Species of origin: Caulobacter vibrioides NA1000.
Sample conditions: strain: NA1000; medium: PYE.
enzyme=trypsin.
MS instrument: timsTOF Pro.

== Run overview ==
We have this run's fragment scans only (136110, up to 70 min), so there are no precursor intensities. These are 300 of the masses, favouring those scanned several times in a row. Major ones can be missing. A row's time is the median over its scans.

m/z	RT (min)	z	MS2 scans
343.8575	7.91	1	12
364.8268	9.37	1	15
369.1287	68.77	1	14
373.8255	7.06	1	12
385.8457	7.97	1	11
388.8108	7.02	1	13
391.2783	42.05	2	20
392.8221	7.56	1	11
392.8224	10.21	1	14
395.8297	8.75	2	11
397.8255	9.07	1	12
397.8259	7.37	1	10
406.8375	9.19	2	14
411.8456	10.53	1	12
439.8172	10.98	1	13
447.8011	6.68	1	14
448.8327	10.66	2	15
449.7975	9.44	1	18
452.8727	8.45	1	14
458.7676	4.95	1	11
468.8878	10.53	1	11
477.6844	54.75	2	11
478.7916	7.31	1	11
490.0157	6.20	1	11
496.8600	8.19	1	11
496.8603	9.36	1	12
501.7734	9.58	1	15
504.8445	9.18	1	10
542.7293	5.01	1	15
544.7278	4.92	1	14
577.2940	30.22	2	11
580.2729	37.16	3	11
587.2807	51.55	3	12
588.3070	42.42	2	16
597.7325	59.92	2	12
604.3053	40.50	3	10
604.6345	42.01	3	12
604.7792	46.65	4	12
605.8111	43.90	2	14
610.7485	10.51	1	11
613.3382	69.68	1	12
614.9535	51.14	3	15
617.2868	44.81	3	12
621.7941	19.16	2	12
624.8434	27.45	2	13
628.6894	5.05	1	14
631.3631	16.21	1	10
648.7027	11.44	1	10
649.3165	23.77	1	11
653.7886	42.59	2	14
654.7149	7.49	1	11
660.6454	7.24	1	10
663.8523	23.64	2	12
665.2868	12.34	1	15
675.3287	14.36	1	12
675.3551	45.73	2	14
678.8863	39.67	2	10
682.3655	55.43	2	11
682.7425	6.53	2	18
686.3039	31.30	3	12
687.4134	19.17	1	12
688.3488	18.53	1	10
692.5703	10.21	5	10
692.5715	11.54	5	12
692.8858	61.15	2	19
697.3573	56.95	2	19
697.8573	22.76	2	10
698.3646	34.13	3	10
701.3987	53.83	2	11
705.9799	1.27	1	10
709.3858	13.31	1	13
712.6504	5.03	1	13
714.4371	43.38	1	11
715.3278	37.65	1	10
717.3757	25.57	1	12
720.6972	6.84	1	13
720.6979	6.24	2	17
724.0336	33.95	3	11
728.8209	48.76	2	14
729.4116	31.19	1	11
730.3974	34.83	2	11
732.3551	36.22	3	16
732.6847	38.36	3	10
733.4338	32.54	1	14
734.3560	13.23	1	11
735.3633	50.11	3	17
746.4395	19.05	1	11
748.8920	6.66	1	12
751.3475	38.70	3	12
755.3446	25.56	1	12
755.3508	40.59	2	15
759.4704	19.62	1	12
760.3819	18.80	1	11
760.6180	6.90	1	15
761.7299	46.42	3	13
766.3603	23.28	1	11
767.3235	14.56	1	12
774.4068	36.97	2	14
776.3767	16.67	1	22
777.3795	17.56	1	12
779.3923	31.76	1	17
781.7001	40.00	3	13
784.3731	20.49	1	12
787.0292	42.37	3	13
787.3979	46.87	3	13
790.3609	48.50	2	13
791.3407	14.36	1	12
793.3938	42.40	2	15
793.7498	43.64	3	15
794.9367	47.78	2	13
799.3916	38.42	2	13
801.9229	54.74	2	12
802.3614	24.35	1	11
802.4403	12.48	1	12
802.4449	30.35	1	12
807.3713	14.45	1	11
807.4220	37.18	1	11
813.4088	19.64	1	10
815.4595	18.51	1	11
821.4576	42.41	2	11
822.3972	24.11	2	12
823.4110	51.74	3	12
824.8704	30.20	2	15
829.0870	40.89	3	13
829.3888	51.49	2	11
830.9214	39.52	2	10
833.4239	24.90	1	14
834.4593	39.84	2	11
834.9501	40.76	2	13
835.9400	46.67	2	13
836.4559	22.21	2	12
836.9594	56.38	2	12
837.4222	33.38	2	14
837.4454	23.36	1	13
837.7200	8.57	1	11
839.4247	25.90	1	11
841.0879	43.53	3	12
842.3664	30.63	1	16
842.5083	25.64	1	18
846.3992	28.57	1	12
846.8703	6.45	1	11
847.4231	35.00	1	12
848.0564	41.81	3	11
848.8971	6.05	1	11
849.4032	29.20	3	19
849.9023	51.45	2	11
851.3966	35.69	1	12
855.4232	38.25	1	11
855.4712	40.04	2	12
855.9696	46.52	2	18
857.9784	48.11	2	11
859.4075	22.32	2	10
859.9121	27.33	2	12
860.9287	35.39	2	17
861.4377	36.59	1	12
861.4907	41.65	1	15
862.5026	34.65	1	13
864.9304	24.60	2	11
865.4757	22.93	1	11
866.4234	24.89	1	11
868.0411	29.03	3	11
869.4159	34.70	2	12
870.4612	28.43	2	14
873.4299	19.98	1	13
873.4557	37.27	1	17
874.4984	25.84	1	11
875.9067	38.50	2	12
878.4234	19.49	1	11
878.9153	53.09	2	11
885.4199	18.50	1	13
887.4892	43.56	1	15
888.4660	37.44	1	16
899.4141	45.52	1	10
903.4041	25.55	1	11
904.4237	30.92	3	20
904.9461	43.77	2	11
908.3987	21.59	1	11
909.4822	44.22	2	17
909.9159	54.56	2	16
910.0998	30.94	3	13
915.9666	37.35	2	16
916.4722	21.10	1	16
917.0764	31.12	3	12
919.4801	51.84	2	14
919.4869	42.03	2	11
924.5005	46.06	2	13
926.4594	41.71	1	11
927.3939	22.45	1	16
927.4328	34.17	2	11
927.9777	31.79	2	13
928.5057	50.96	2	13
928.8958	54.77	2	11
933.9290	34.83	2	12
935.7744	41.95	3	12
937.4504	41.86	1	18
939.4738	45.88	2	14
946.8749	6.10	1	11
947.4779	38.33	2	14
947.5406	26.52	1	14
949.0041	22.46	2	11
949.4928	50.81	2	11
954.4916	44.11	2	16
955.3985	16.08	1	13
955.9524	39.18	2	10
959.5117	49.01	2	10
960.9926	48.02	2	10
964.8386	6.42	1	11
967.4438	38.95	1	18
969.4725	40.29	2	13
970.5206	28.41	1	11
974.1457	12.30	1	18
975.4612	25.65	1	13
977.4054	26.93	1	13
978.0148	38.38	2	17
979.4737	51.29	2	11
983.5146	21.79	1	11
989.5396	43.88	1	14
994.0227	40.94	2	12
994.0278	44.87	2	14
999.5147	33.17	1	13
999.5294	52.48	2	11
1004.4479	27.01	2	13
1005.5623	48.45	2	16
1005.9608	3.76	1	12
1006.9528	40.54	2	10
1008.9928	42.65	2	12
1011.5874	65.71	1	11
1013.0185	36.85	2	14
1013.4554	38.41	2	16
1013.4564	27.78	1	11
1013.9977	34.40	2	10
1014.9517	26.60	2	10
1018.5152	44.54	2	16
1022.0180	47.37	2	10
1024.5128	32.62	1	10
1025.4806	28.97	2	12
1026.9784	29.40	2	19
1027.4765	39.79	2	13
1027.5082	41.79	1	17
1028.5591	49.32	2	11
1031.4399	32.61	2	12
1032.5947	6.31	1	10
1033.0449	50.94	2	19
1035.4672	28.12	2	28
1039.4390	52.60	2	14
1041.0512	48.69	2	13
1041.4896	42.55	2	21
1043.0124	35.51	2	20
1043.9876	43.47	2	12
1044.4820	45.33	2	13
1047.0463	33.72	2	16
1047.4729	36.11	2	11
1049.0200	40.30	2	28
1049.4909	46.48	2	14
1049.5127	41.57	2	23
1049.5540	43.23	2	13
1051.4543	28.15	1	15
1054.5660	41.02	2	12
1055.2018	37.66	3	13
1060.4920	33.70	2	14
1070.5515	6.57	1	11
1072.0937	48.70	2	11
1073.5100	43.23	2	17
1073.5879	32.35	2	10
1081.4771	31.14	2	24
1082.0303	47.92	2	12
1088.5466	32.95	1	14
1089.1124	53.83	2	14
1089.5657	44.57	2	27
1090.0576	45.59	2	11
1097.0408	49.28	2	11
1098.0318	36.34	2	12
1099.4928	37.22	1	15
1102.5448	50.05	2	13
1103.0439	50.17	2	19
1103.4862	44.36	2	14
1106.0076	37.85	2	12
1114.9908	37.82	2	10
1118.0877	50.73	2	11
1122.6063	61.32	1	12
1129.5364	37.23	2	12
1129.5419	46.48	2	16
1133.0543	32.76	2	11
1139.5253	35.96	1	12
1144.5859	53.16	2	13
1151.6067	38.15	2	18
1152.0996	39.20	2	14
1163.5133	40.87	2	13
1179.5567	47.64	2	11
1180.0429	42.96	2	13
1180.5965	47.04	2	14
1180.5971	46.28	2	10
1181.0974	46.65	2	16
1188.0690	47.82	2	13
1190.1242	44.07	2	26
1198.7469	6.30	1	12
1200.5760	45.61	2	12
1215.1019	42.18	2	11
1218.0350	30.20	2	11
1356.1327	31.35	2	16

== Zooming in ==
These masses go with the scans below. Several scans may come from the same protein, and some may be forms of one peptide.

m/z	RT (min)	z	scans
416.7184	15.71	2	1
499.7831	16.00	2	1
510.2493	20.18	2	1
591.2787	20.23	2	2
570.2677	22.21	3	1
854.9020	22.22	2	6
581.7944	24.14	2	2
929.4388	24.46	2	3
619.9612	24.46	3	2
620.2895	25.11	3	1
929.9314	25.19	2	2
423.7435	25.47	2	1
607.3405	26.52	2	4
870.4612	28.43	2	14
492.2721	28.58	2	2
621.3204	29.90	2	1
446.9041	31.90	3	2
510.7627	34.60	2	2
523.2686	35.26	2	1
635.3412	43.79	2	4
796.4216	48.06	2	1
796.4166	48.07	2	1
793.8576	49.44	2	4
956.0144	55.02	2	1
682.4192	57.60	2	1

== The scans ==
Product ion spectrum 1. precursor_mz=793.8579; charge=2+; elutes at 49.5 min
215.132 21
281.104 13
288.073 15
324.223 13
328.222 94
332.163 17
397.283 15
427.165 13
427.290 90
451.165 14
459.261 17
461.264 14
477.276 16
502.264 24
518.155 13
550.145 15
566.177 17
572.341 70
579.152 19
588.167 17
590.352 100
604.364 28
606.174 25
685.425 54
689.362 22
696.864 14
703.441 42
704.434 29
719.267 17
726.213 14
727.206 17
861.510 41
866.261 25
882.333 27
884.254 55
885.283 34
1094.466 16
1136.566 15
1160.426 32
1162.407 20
Top hit: TILVYLGTC(cam)DGDME, 99%
Protein: Aspartyl/glutamyl-tRNA(Asn/Gln) amidotransferase subunit B (gatB, Q9A5L1)
Assigned peaks: 328.222 b3, 427.290 b4, 566.177 y5, 572.341 b5-18, 590.352 b5, 685.425 b6-18, 703.441 b6, 726.213 y6, 861.510 b8, 866.261 y8-18, 1136.566 b10, 1160.426 y10

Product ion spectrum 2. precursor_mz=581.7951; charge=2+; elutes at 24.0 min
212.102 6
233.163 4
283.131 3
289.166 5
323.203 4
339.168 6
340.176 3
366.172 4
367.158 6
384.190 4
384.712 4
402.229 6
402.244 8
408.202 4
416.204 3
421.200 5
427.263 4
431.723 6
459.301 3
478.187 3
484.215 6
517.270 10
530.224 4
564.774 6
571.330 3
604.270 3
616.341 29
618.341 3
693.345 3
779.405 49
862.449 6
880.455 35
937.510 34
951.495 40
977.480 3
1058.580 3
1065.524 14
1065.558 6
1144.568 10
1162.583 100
Top hit: PNATYVDLNR, 99%
Protein: Aspartyl/glutamyl-tRNA(Asn/Gln) amidotransferase subunit B (gatB, Q9A5L1)
Assigned peaks: 212.102 b2, 289.166 y2, 366.172 b4-18, 367.158 b4-17, 384.190 b4, 402.244 y3, 431.723 y7-18^2, 517.270 y4, 530.224 b5-17, 616.341 y5, 779.405 y6, 862.449 y7-18, 880.455 y7, 951.495 y8, 1065.524 y9, 1162.583 parent

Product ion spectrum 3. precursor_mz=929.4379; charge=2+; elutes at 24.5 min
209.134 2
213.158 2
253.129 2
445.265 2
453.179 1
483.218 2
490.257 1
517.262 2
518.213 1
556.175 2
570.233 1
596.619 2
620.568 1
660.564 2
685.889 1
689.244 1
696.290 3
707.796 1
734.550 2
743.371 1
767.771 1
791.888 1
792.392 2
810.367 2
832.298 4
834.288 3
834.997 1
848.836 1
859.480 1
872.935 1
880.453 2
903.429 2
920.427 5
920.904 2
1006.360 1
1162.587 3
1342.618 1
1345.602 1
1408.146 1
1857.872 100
Top hit: SLHDQDPNATYVDLNR, 60%
Protein: Aspartyl/glutamyl-tRNA(Asn/Gln) amidotransferase subunit B (gatB, Q9A5L1), if the peptide is right
Assigned peaks: 696.290 b6, 880.453 y7, 920.427 parent-18^2, 1162.587 y10, 1857.872 parent

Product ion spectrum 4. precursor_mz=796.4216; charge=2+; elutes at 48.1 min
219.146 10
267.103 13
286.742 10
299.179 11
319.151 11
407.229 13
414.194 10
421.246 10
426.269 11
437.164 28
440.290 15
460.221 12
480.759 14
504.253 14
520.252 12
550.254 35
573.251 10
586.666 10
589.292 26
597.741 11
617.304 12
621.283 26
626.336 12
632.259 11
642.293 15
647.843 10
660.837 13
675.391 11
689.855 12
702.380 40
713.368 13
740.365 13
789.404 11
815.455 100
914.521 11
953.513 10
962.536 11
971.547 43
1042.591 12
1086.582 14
Top hit: LSAYDAGVLIIDADR, 99%
Protein: Aspartyl/glutamyl-tRNA(Asn/Gln) amidotransferase subunit B (gatB, Q9A5L1)
Assigned peaks: 437.164 internal SAYD, 550.254 b5, 589.292 y5, 621.283 b6, 660.837 y12^2, 702.380 y6, 815.455 y7, 914.521 y8, 971.547 y9, 1042.591 y10

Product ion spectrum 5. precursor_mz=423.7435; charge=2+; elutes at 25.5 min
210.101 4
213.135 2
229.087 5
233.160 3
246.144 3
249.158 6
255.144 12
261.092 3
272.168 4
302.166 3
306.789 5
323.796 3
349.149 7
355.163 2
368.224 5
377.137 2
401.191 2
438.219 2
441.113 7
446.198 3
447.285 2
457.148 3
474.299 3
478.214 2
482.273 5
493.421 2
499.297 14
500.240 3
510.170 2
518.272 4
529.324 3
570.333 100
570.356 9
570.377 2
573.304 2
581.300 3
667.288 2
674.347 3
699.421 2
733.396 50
Top hit: LYANLPR, 98%
Protein: DUF2336 domain-containing protein (CCNA_02720, A0A0H3CBC6)
Assigned peaks: 249.158 a2, 255.144 y2-17, 272.168 y2, 349.149 internal YAN, 368.224 y3-17, 482.273 y4-17, 499.297 y4, 570.333 y5, 733.396 y6

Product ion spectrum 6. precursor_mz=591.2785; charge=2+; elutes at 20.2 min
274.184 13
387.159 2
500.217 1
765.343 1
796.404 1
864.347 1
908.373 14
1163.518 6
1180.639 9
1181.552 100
Top hit: RDDGTTFDVR, 55%
Protein: Aspartyl/glutamyl-tRNA(Asn/Gln) amidotransferase subunit B (gatB, Q9A5L1), if the peptide is right
Assigned peaks: 274.184 y2, 387.159 b3, 908.373 b8, 1181.552 parent

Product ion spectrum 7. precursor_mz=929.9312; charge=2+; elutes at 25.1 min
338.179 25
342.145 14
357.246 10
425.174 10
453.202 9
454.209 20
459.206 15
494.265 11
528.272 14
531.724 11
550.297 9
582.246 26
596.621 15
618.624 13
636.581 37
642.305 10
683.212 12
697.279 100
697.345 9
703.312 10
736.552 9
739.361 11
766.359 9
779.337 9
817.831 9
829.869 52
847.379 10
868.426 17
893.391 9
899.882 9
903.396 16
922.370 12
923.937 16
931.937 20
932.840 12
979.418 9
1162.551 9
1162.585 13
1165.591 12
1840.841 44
Top hit: SLHDQ(deam)DPNATYVDLNR, 80%
Protein: Aspartyl/glutamyl-tRNA(Asn/Gln) amidotransferase subunit B (gatB, Q9A5L1), if the peptide is right
Assigned peaks: 338.179 b3, 453.202 b4, 531.724 b10-18^2, 582.246 b5, 697.279 b6, 829.869 y14^2, 979.418 b9, 1162.585 y10

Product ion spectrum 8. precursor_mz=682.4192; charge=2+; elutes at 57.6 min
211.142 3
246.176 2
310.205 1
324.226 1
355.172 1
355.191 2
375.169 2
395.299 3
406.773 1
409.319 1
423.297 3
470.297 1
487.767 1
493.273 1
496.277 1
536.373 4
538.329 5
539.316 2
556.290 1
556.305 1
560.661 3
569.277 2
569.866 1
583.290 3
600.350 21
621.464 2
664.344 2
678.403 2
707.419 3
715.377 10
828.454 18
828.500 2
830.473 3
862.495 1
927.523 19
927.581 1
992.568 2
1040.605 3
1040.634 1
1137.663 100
Top hit: LLPLVLDPAWVK, 99%
Protein: Aspartyl/glutamyl-tRNA(Asn/Gln) amidotransferase subunit B (gatB, Q9A5L1)
Assigned peaks: 211.142 internal LP, 246.176 y2, 324.226 b3, 355.172 internal PAW, 536.373 b5, 600.350 y5, 715.377 y6, 828.454 y7, 927.523 y8, 1040.605 y9, 1137.663 y10

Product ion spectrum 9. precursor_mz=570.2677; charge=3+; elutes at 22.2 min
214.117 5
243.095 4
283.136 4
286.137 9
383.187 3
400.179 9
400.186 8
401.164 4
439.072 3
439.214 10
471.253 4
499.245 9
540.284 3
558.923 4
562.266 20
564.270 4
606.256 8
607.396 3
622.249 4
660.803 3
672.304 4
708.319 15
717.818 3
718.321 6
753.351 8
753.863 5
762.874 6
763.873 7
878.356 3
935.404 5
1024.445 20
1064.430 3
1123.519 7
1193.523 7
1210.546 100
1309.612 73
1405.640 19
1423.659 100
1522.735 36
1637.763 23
Top hit: ADVNVSVC(cam)RPGDYEK, 99%
Protein: Aspartyl/glutamyl-tRNA(Asn/Gln) amidotransferase subunit B (gatB, Q9A5L1)
Assigned peaks: 214.117 internal VN, 286.137 b3, 400.186 b4, 439.214 y3, 471.253 a5, 499.245 b5, 562.266 y9^2, 564.270 parent-18^3, 708.319 y6, 753.351 y13-17^2, 1024.445 y8, 1123.519 y9, 1193.523 y10-17, 1210.546 y10, 1309.612 y11, 1405.640 y12-18, 1423.659 y12, 1522.735 y13, 1637.763 y14

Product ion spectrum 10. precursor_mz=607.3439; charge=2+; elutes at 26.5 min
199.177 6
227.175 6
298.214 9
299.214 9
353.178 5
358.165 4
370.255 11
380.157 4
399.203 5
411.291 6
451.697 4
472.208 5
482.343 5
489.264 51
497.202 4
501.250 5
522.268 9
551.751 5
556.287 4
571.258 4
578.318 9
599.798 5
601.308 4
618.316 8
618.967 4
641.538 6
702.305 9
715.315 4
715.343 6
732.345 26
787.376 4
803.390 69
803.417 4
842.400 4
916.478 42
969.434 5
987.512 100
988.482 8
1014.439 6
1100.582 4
Top hit: LIALANEPSSAK, 99%
Protein: DUF2336 domain-containing protein (CCNA_02720, A0A0H3CBC6)
Assigned peaks: 199.177 a2, 227.175 b2, 298.214 b3, 358.165 y7-17^2, 411.291 b4, 482.343 b5, 489.264 y5, 618.316 y6, 715.315 y7-17, 732.345 y7, 803.390 y8, 916.478 y9, 987.512 y10, 1100.582 y11

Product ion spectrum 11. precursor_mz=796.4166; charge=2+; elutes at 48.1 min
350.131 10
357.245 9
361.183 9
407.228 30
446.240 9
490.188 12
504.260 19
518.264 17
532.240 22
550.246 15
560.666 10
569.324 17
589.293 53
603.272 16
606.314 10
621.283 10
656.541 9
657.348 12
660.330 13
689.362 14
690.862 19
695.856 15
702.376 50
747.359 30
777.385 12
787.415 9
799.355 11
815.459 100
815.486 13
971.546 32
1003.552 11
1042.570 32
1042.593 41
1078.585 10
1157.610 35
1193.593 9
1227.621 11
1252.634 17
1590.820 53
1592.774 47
Same precursor as scan 4 and at about the same time. Recurring here: scan 4's b5, b6, y5, y6, y7, y9 and y10.
Top hit: LSAYDAGVLIIDADR, 99%
Protein: Aspartyl/glutamyl-tRNA(Asn/Gln) amidotransferase subunit B (gatB, Q9A5L1)
Assigned peaks: 350.131 internal AYD, 361.183 y3, 532.240 b5-18, 550.246 b5, 589.293 y5, 603.272 b6-18, 621.283 b6, 702.376 y6, 777.385 b8, 787.415 parent-18^2, 815.459 y7, 971.546 y9, 1003.552 b10, 1042.593 y10, 1157.610 y11

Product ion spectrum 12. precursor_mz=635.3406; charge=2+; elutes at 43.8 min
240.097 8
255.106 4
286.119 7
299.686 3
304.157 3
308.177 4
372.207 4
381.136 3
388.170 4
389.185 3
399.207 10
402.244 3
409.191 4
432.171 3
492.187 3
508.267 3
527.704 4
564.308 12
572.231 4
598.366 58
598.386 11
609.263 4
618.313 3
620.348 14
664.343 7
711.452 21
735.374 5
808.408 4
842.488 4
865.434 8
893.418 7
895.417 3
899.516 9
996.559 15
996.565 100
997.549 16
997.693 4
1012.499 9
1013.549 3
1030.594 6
Top hit: AAMPGMLPVLNR, 99%
Protein: Aspartyl/glutamyl-tRNA(Asn/Gln) amidotransferase subunit B (gatB, Q9A5L1)
Assigned peaks: 286.119 internal MPG, 399.207 internal PGML, 402.244 y3, 564.308 y10^2, 598.366 y5, 711.452 y6, 842.488 y7, 899.516 y8, 996.565 y9

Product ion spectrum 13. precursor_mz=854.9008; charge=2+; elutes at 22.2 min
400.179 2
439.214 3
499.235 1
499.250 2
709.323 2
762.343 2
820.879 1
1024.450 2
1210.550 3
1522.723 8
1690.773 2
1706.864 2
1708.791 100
The same neutral mass as scan 9, in a different charge state and at about the same time. Shared peaks include scan 9's b4, b5, y3, y8, y10 and y13.
Top hit: ADVNVSVC(cam)RPGDYEK, 90%
Protein: Aspartyl/glutamyl-tRNA(Asn/Gln) amidotransferase subunit B (gatB, Q9A5L1)
Assigned peaks: 400.179 b4, 439.214 y3, 499.250 b5, 1024.450 y8, 1210.550 y10, 1522.723 y13, 1708.791 parent

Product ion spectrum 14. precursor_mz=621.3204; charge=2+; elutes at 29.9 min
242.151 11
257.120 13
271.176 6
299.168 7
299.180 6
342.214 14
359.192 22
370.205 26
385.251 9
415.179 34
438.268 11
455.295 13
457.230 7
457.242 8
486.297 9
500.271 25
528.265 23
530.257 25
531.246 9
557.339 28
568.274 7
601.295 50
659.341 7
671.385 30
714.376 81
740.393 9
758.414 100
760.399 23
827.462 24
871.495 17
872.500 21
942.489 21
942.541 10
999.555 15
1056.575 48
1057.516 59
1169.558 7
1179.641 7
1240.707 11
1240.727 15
Top hit: AIDDLIAGNPDK, 99%
Protein: Aspartyl/glutamyl-tRNA(Asn/Gln) amidotransferase subunit B (gatB, Q9A5L1)
Assigned peaks: 242.151 internal IAG, 359.192 y3, 415.179 b4, 457.230 internal IDDL, 500.271 a5, 528.265 b5, 530.257 y5, 601.295 y6, 714.376 y7, 827.462 y8, 942.489 y9, 1057.516 y10

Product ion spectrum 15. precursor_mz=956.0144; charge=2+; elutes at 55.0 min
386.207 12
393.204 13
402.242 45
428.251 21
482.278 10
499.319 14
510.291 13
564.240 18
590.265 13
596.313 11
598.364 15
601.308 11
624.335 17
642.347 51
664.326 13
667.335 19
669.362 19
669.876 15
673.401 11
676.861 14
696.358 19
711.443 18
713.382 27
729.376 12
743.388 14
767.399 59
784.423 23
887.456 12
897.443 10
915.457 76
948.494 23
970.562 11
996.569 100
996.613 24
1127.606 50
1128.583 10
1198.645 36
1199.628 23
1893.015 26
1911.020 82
Compared with scan 12, this peptide measures about 641.35 Da heavier. The peaks in common include scan 12's y3, y5, y6 and y9.
Top hit: QVSLVDAAMPGMLPVLNR, 90%
Protein: Aspartyl/glutamyl-tRNA(Asn/Gln) amidotransferase subunit B (gatB, Q9A5L1)
Assigned peaks: 402.242 y3, 428.251 b4, 510.291 b5-17, 598.364 y5, 624.335 b6-18, 642.347 b6, 696.358 b7-17, 711.443 y6, 713.382 b7, 767.399 b8-17, 784.423 b8, 897.443 b9-18, 915.457 b9, 996.569 y9, 1127.606 y10, 1198.645 y11, 1911.020 parent

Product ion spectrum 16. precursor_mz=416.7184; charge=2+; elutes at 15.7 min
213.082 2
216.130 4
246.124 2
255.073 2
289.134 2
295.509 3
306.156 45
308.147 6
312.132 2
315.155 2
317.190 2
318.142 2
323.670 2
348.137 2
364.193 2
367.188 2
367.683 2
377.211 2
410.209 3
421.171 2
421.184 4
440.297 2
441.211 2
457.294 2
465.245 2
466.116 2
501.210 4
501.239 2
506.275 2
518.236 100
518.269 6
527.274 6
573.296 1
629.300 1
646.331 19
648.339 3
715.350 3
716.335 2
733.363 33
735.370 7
Top hit: VSKPDMR, 99%
Protein: Aspartyl/glutamyl-tRNA(Asn/Gln) amidotransferase subunit B (gatB, Q9A5L1)
Assigned peaks: 289.134 y2-17, 306.156 y2, 315.155 y5-17^2, 323.670 y5^2, 367.188 y6^2, 421.184 y3, 501.210 y4-17, 518.236 y4, 527.274 b5, 629.300 y5-17, 646.331 y5, 715.350 y6-18, 716.335 y6-17, 733.363 y6

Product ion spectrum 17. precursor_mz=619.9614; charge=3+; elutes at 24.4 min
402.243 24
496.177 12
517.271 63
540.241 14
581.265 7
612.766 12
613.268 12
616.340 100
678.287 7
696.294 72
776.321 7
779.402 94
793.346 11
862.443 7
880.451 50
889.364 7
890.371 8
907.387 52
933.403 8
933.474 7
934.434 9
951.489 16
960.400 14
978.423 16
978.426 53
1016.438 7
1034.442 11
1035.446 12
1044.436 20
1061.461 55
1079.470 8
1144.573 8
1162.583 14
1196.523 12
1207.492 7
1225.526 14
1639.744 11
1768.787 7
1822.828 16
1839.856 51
Against scan 2, this peptide measures about 695.29 Da heavier. Recurring here: scan 2's y3, y4, y5, y6, y7 and y8. Shifted by that mass: scan 2's b2 to 907.387 (b8 here), b4 to 1079.470 (b10 here).
Top hit: SLHDQDPNATYVDLNR, 99%
Protein: Aspartyl/glutamyl-tRNA(Asn/Gln) amidotransferase subunit B (gatB, Q9A5L1)
Assigned peaks: 402.243 y3, 496.177 internal HDQD, 517.271 y4, 540.241 b10^2, 581.265 b5, 612.766 b11-18^2, 613.268 b11-18^2 13C, 616.340 y5, 678.287 b6-18, 696.294 b6, 776.321 b7-17, 779.402 y6, 793.346 b7, 862.443 y7-18, 880.451 y7, 890.371 b8-17, 907.387 b8, 933.474 y8-18, 951.489 y8, 978.426 b9, 1061.461 b10-18, 1079.470 b10, 1144.573 y10-18, 1162.583 y10, 1639.744 y14-18

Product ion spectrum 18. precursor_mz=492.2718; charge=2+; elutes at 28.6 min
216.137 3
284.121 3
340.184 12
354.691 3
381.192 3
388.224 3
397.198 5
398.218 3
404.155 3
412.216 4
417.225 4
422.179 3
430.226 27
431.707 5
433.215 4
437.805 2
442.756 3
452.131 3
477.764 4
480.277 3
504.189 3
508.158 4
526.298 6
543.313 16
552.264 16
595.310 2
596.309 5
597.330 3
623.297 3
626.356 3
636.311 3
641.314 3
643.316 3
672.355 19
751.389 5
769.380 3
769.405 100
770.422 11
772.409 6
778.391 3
Top hit: TLPELPDAK, 99%
Protein: Aspartyl/glutamyl-tRNA(Asn/Gln) amidotransferase subunit B (gatB, Q9A5L1)
Assigned peaks: 340.184 internal LPE, 412.216 y4-18, 430.226 y4, 543.313 y5, 552.264 internal PELPD, 672.355 y6, 751.389 y7-18, 769.405 y7

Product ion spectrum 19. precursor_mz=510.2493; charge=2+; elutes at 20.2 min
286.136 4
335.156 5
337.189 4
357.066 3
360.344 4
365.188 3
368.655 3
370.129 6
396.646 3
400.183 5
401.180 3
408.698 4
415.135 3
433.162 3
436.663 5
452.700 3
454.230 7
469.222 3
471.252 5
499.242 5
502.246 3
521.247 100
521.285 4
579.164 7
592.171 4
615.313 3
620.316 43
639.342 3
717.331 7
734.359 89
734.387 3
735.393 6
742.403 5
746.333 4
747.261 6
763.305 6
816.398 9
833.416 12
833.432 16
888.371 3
Compared with scan 9, this peptide measures about 689.30 Da lighter. The peaks in common include scan 9's b3, b4 and b5. Moved by the same mass: that scan's y8 to 335.156 (y2 here), y10 to 521.247 (y4 here), y11 to 620.316 (y5 here), y12 to 734.359 (y6 here), y13 to 833.432 (y7 here).
Top hit: ADVNVSVC(cam)R, 99%
Protein: Aspartyl/glutamyl-tRNA(Asn/Gln) amidotransferase subunit B (gatB, Q9A5L1)
Assigned peaks: 286.136 b3, 335.156 y2, 400.183 b4, 408.698 y7-17^2, 471.252 a5, 499.242 b5, 521.247 y4, 620.316 y5, 717.331 y6-17, 734.359 y6, 816.398 y7-17, 833.432 y7

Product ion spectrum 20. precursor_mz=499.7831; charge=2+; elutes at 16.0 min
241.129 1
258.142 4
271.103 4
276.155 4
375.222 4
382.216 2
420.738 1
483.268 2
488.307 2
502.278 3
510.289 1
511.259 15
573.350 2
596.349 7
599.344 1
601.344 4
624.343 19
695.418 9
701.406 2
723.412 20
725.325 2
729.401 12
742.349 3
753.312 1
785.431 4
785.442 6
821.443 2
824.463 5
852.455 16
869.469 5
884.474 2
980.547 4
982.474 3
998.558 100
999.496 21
Top hit: GRPAEIVEK, 99%
Protein: Aspartyl/glutamyl-tRNA(Asn/Gln) amidotransferase subunit B (gatB, Q9A5L1)
Assigned peaks: 258.142 y2-18, 276.155 y2, 375.222 y3, 382.216 b4, 483.268 a5, 488.307 y4, 510.289 internal PAEIV, 511.259 b5, 596.349 a6, 599.344 y5-18, 624.343 b6, 695.418 a7, 723.412 b7, 785.442 y7, 824.463 a8, 852.455 b8, 998.558 parent

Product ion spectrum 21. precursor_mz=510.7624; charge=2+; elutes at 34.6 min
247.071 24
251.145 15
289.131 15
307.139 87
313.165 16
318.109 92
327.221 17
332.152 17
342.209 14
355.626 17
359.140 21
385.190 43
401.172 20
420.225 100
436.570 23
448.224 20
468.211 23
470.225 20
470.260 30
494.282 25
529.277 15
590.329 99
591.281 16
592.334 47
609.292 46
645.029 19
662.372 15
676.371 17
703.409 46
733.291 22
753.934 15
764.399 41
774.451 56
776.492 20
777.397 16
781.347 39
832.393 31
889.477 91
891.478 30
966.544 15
Top hit: MDALAVIC(cam)K, 99%
Protein: DUF2336 domain-containing protein (CCNA_02720, A0A0H3CBC6)
Assigned peaks: 247.071 b2, 289.131 y2-18, 307.139 y2, 318.109 b3, 420.225 y3, 590.329 y5, 703.409 y6, 774.451 y7, 889.477 y8

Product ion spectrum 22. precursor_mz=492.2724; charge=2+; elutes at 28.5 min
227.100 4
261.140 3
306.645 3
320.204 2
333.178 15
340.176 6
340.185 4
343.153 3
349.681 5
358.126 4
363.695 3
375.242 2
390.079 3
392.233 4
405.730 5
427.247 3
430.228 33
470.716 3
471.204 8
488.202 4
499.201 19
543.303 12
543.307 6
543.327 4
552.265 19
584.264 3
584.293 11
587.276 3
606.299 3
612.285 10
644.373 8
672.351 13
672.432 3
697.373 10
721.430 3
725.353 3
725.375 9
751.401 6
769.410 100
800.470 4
Same precursor as scan 18 and at about the same time. Recurring here: that scan's y4, y5, y6 and y7.
Top hit: TLPELPDAK, 99%
Protein: Aspartyl/glutamyl-tRNA(Asn/Gln) amidotransferase subunit B (gatB, Q9A5L1)
Assigned peaks: 227.100 internal PE, 333.178 y3, 340.185 internal LPE, 430.228 y4, 543.307 y5, 552.265 internal PELPD, 672.351 y6, 751.401 y7-18, 769.410 y7

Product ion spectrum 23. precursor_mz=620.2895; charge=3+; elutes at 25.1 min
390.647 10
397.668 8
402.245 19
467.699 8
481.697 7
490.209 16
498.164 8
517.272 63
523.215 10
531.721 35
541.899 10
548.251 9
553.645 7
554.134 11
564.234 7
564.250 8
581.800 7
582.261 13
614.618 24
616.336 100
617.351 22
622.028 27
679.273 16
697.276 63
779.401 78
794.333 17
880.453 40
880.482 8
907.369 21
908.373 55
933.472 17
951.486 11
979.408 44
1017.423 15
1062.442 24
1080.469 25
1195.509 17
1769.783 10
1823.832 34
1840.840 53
Compared with scan 17, this peptide measures about 0.98 Da heavier. Shared peaks include scan 17's y3, y4, y5, y6, y7 and y8. Moved by the same mass: scan 17's b6 to 697.276, b7 to 794.333, b8 to 908.373, b9 to 979.408, b10 to 1080.469.
Top hit: SLHDQ(deam)DPNATYVDLNR, 95%
Protein: Aspartyl/glutamyl-tRNA(Asn/Gln) amidotransferase subunit B (gatB, Q9A5L1)
Assigned peaks: 397.668 b7^2, 402.245 y3, 481.697 b9-17^2, 490.209 b9^2, 517.272 y4, 531.721 b10-18^2, 564.234 b5-18, 581.800 y10^2, 614.618 parent-17^3, 616.336 y5, 679.273 b6-18, 697.276 b6, 779.401 y6, 794.333 b7, 880.453 y7, 908.373 b8, 933.472 y8-18, 951.486 y8, 979.408 b9, 1062.442 b10-18, 1080.469 b10

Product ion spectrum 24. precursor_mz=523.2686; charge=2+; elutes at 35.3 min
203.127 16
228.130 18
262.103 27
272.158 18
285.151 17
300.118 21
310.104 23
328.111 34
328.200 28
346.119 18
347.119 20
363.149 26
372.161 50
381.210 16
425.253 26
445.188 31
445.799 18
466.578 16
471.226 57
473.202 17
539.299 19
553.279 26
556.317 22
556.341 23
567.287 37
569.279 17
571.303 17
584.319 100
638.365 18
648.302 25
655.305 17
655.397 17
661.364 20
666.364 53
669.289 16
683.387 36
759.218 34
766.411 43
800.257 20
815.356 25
Top hit: LVANWVTNE, 95%
Protein: Aspartyl/glutamyl-tRNA(Asn/Gln) amidotransferase subunit B (gatB, Q9A5L1)
Assigned peaks: 262.103 y2, 363.149 y3, 381.210 b4-17, 445.188 y4-17, 567.287 b5-17, 584.319 b5, 648.302 y5, 666.364 b6-17, 683.387 b6

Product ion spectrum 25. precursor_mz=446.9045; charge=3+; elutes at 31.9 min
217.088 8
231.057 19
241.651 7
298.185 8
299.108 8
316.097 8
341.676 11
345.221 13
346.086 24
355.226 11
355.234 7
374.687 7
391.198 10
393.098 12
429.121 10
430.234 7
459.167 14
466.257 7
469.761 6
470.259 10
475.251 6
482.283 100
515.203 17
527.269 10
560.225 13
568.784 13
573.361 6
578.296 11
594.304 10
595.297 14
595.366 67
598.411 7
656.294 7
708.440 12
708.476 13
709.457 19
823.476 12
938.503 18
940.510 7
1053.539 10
Top hit: ALTDDDLLHVAR, 99%
Protein: DUF2336 domain-containing protein (CCNA_02720, A0A0H3CBC6)
Assigned peaks: 298.185 y5^2, 345.221 y3, 346.086 internal DDD, 469.761 y8^2, 482.283 y4, 527.269 y9^2, 568.784 y10-18^2, 595.366 y5, 708.440 y6, 823.476 y7, 938.503 y8, 1053.539 y9

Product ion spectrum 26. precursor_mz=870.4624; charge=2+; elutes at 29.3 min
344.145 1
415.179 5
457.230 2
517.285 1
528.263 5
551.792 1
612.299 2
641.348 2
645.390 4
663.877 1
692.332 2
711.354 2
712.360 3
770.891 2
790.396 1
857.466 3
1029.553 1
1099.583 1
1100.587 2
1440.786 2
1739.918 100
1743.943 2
Compared with scan 14, this peptide measures about 498.28 Da heavier. Shared peaks include that scan's b4 and b5. Shifted by that mass: scan 14's y3 to 857.466 (y8 here), y6 to 1099.583 (y11 here), y9 to 1440.786 (y14 here).
Top hit: AIDDLIAGNPDKAEAVK, 90%
Protein: Aspartyl/glutamyl-tRNA(Asn/Gln) amidotransferase subunit B (gatB, Q9A5L1)
Assigned peaks: 415.179 b4, 528.263 b5, 641.348 b6, 645.390 y6, 712.360 b14^2, 857.466 y8, 1099.583 y11, 1100.587 y11 13C, 1440.786 y14, 1739.918 parent

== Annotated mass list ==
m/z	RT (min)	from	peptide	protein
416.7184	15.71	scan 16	VSKPDMR	gatB
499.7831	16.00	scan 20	GRPAEIVEK	gatB
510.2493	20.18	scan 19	ADVNVSVC(cam)R	gatB
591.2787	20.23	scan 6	RDDGTTFDVR (uncertain)	gatB, if the peptide is right
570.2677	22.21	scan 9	ADVNVSVC(cam)RPGDYEK	gatB
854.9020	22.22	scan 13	ADVNVSVC(cam)RPGDYEK	gatB
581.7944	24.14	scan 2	PNATYVDLNR	gatB
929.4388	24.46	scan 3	SLHDQDPNATYVDLNR (uncertain)	gatB, if the peptide is right
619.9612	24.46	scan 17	SLHDQDPNATYVDLNR	gatB
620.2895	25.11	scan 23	SLHDQ(deam)DPNATYVDLNR	gatB
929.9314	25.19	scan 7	SLHDQ(deam)DPNATYVDLNR (uncertain)	gatB, if the peptide is right
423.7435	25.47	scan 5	LYANLPR	DUF2336 domain-containing protein (A0A0H3CBC6)
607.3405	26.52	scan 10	LIALANEPSSAK	DUF2336 domain-containing protein (A0A0H3CBC6)
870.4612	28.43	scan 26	AIDDLIAGNPDKAEAVK	gatB
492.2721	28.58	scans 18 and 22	TLPELPDAK	gatB
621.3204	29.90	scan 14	AIDDLIAGNPDK	gatB
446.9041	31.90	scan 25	ALTDDDLLHVAR	DUF2336 domain-containing protein (A0A0H3CBC6)
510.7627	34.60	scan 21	MDALAVIC(cam)K	DUF2336 domain-containing protein (A0A0H3CBC6)
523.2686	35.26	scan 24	LVANWVTNE	gatB
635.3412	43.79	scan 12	AAMPGMLPVLNR	gatB
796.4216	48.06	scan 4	LSAYDAGVLIIDADR	gatB
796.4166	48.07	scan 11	LSAYDAGVLIIDADR	gatB
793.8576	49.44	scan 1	TILVYLGTC(cam)DGDME	gatB
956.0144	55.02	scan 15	QVSLVDAAMPGMLPVLNR	gatB
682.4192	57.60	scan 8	LLPLVLDPAWVK	gatB

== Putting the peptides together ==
- Scans 1, 2, 4, 8, 9, 11, 12, 13, 14, 15, 16, 17, 18, 19, 20, 22, 23, 24 and 26: 15 peptides of Aspartyl/glutamyl-tRNA(Asn/Gln) amidotransferase subunit B (gatB, Q9A5L1). These scans cover residues 48-65, 143-158, 167-173, 187-200, 206-220, 300-311, 316-324, 334-348, 363-371, 422-430 and 445-461 of its 498 residues. Scans 3, 6 and 7 may belong here too.
- Scans 5, 10, 21 and 25: 4 peptides of DUF2336 domain-containing protein (CCNA_02720, A0A0H3CBC6). These scans cover residues 8-19, 99-110, 293-301 and 334-340 of its 362 residues.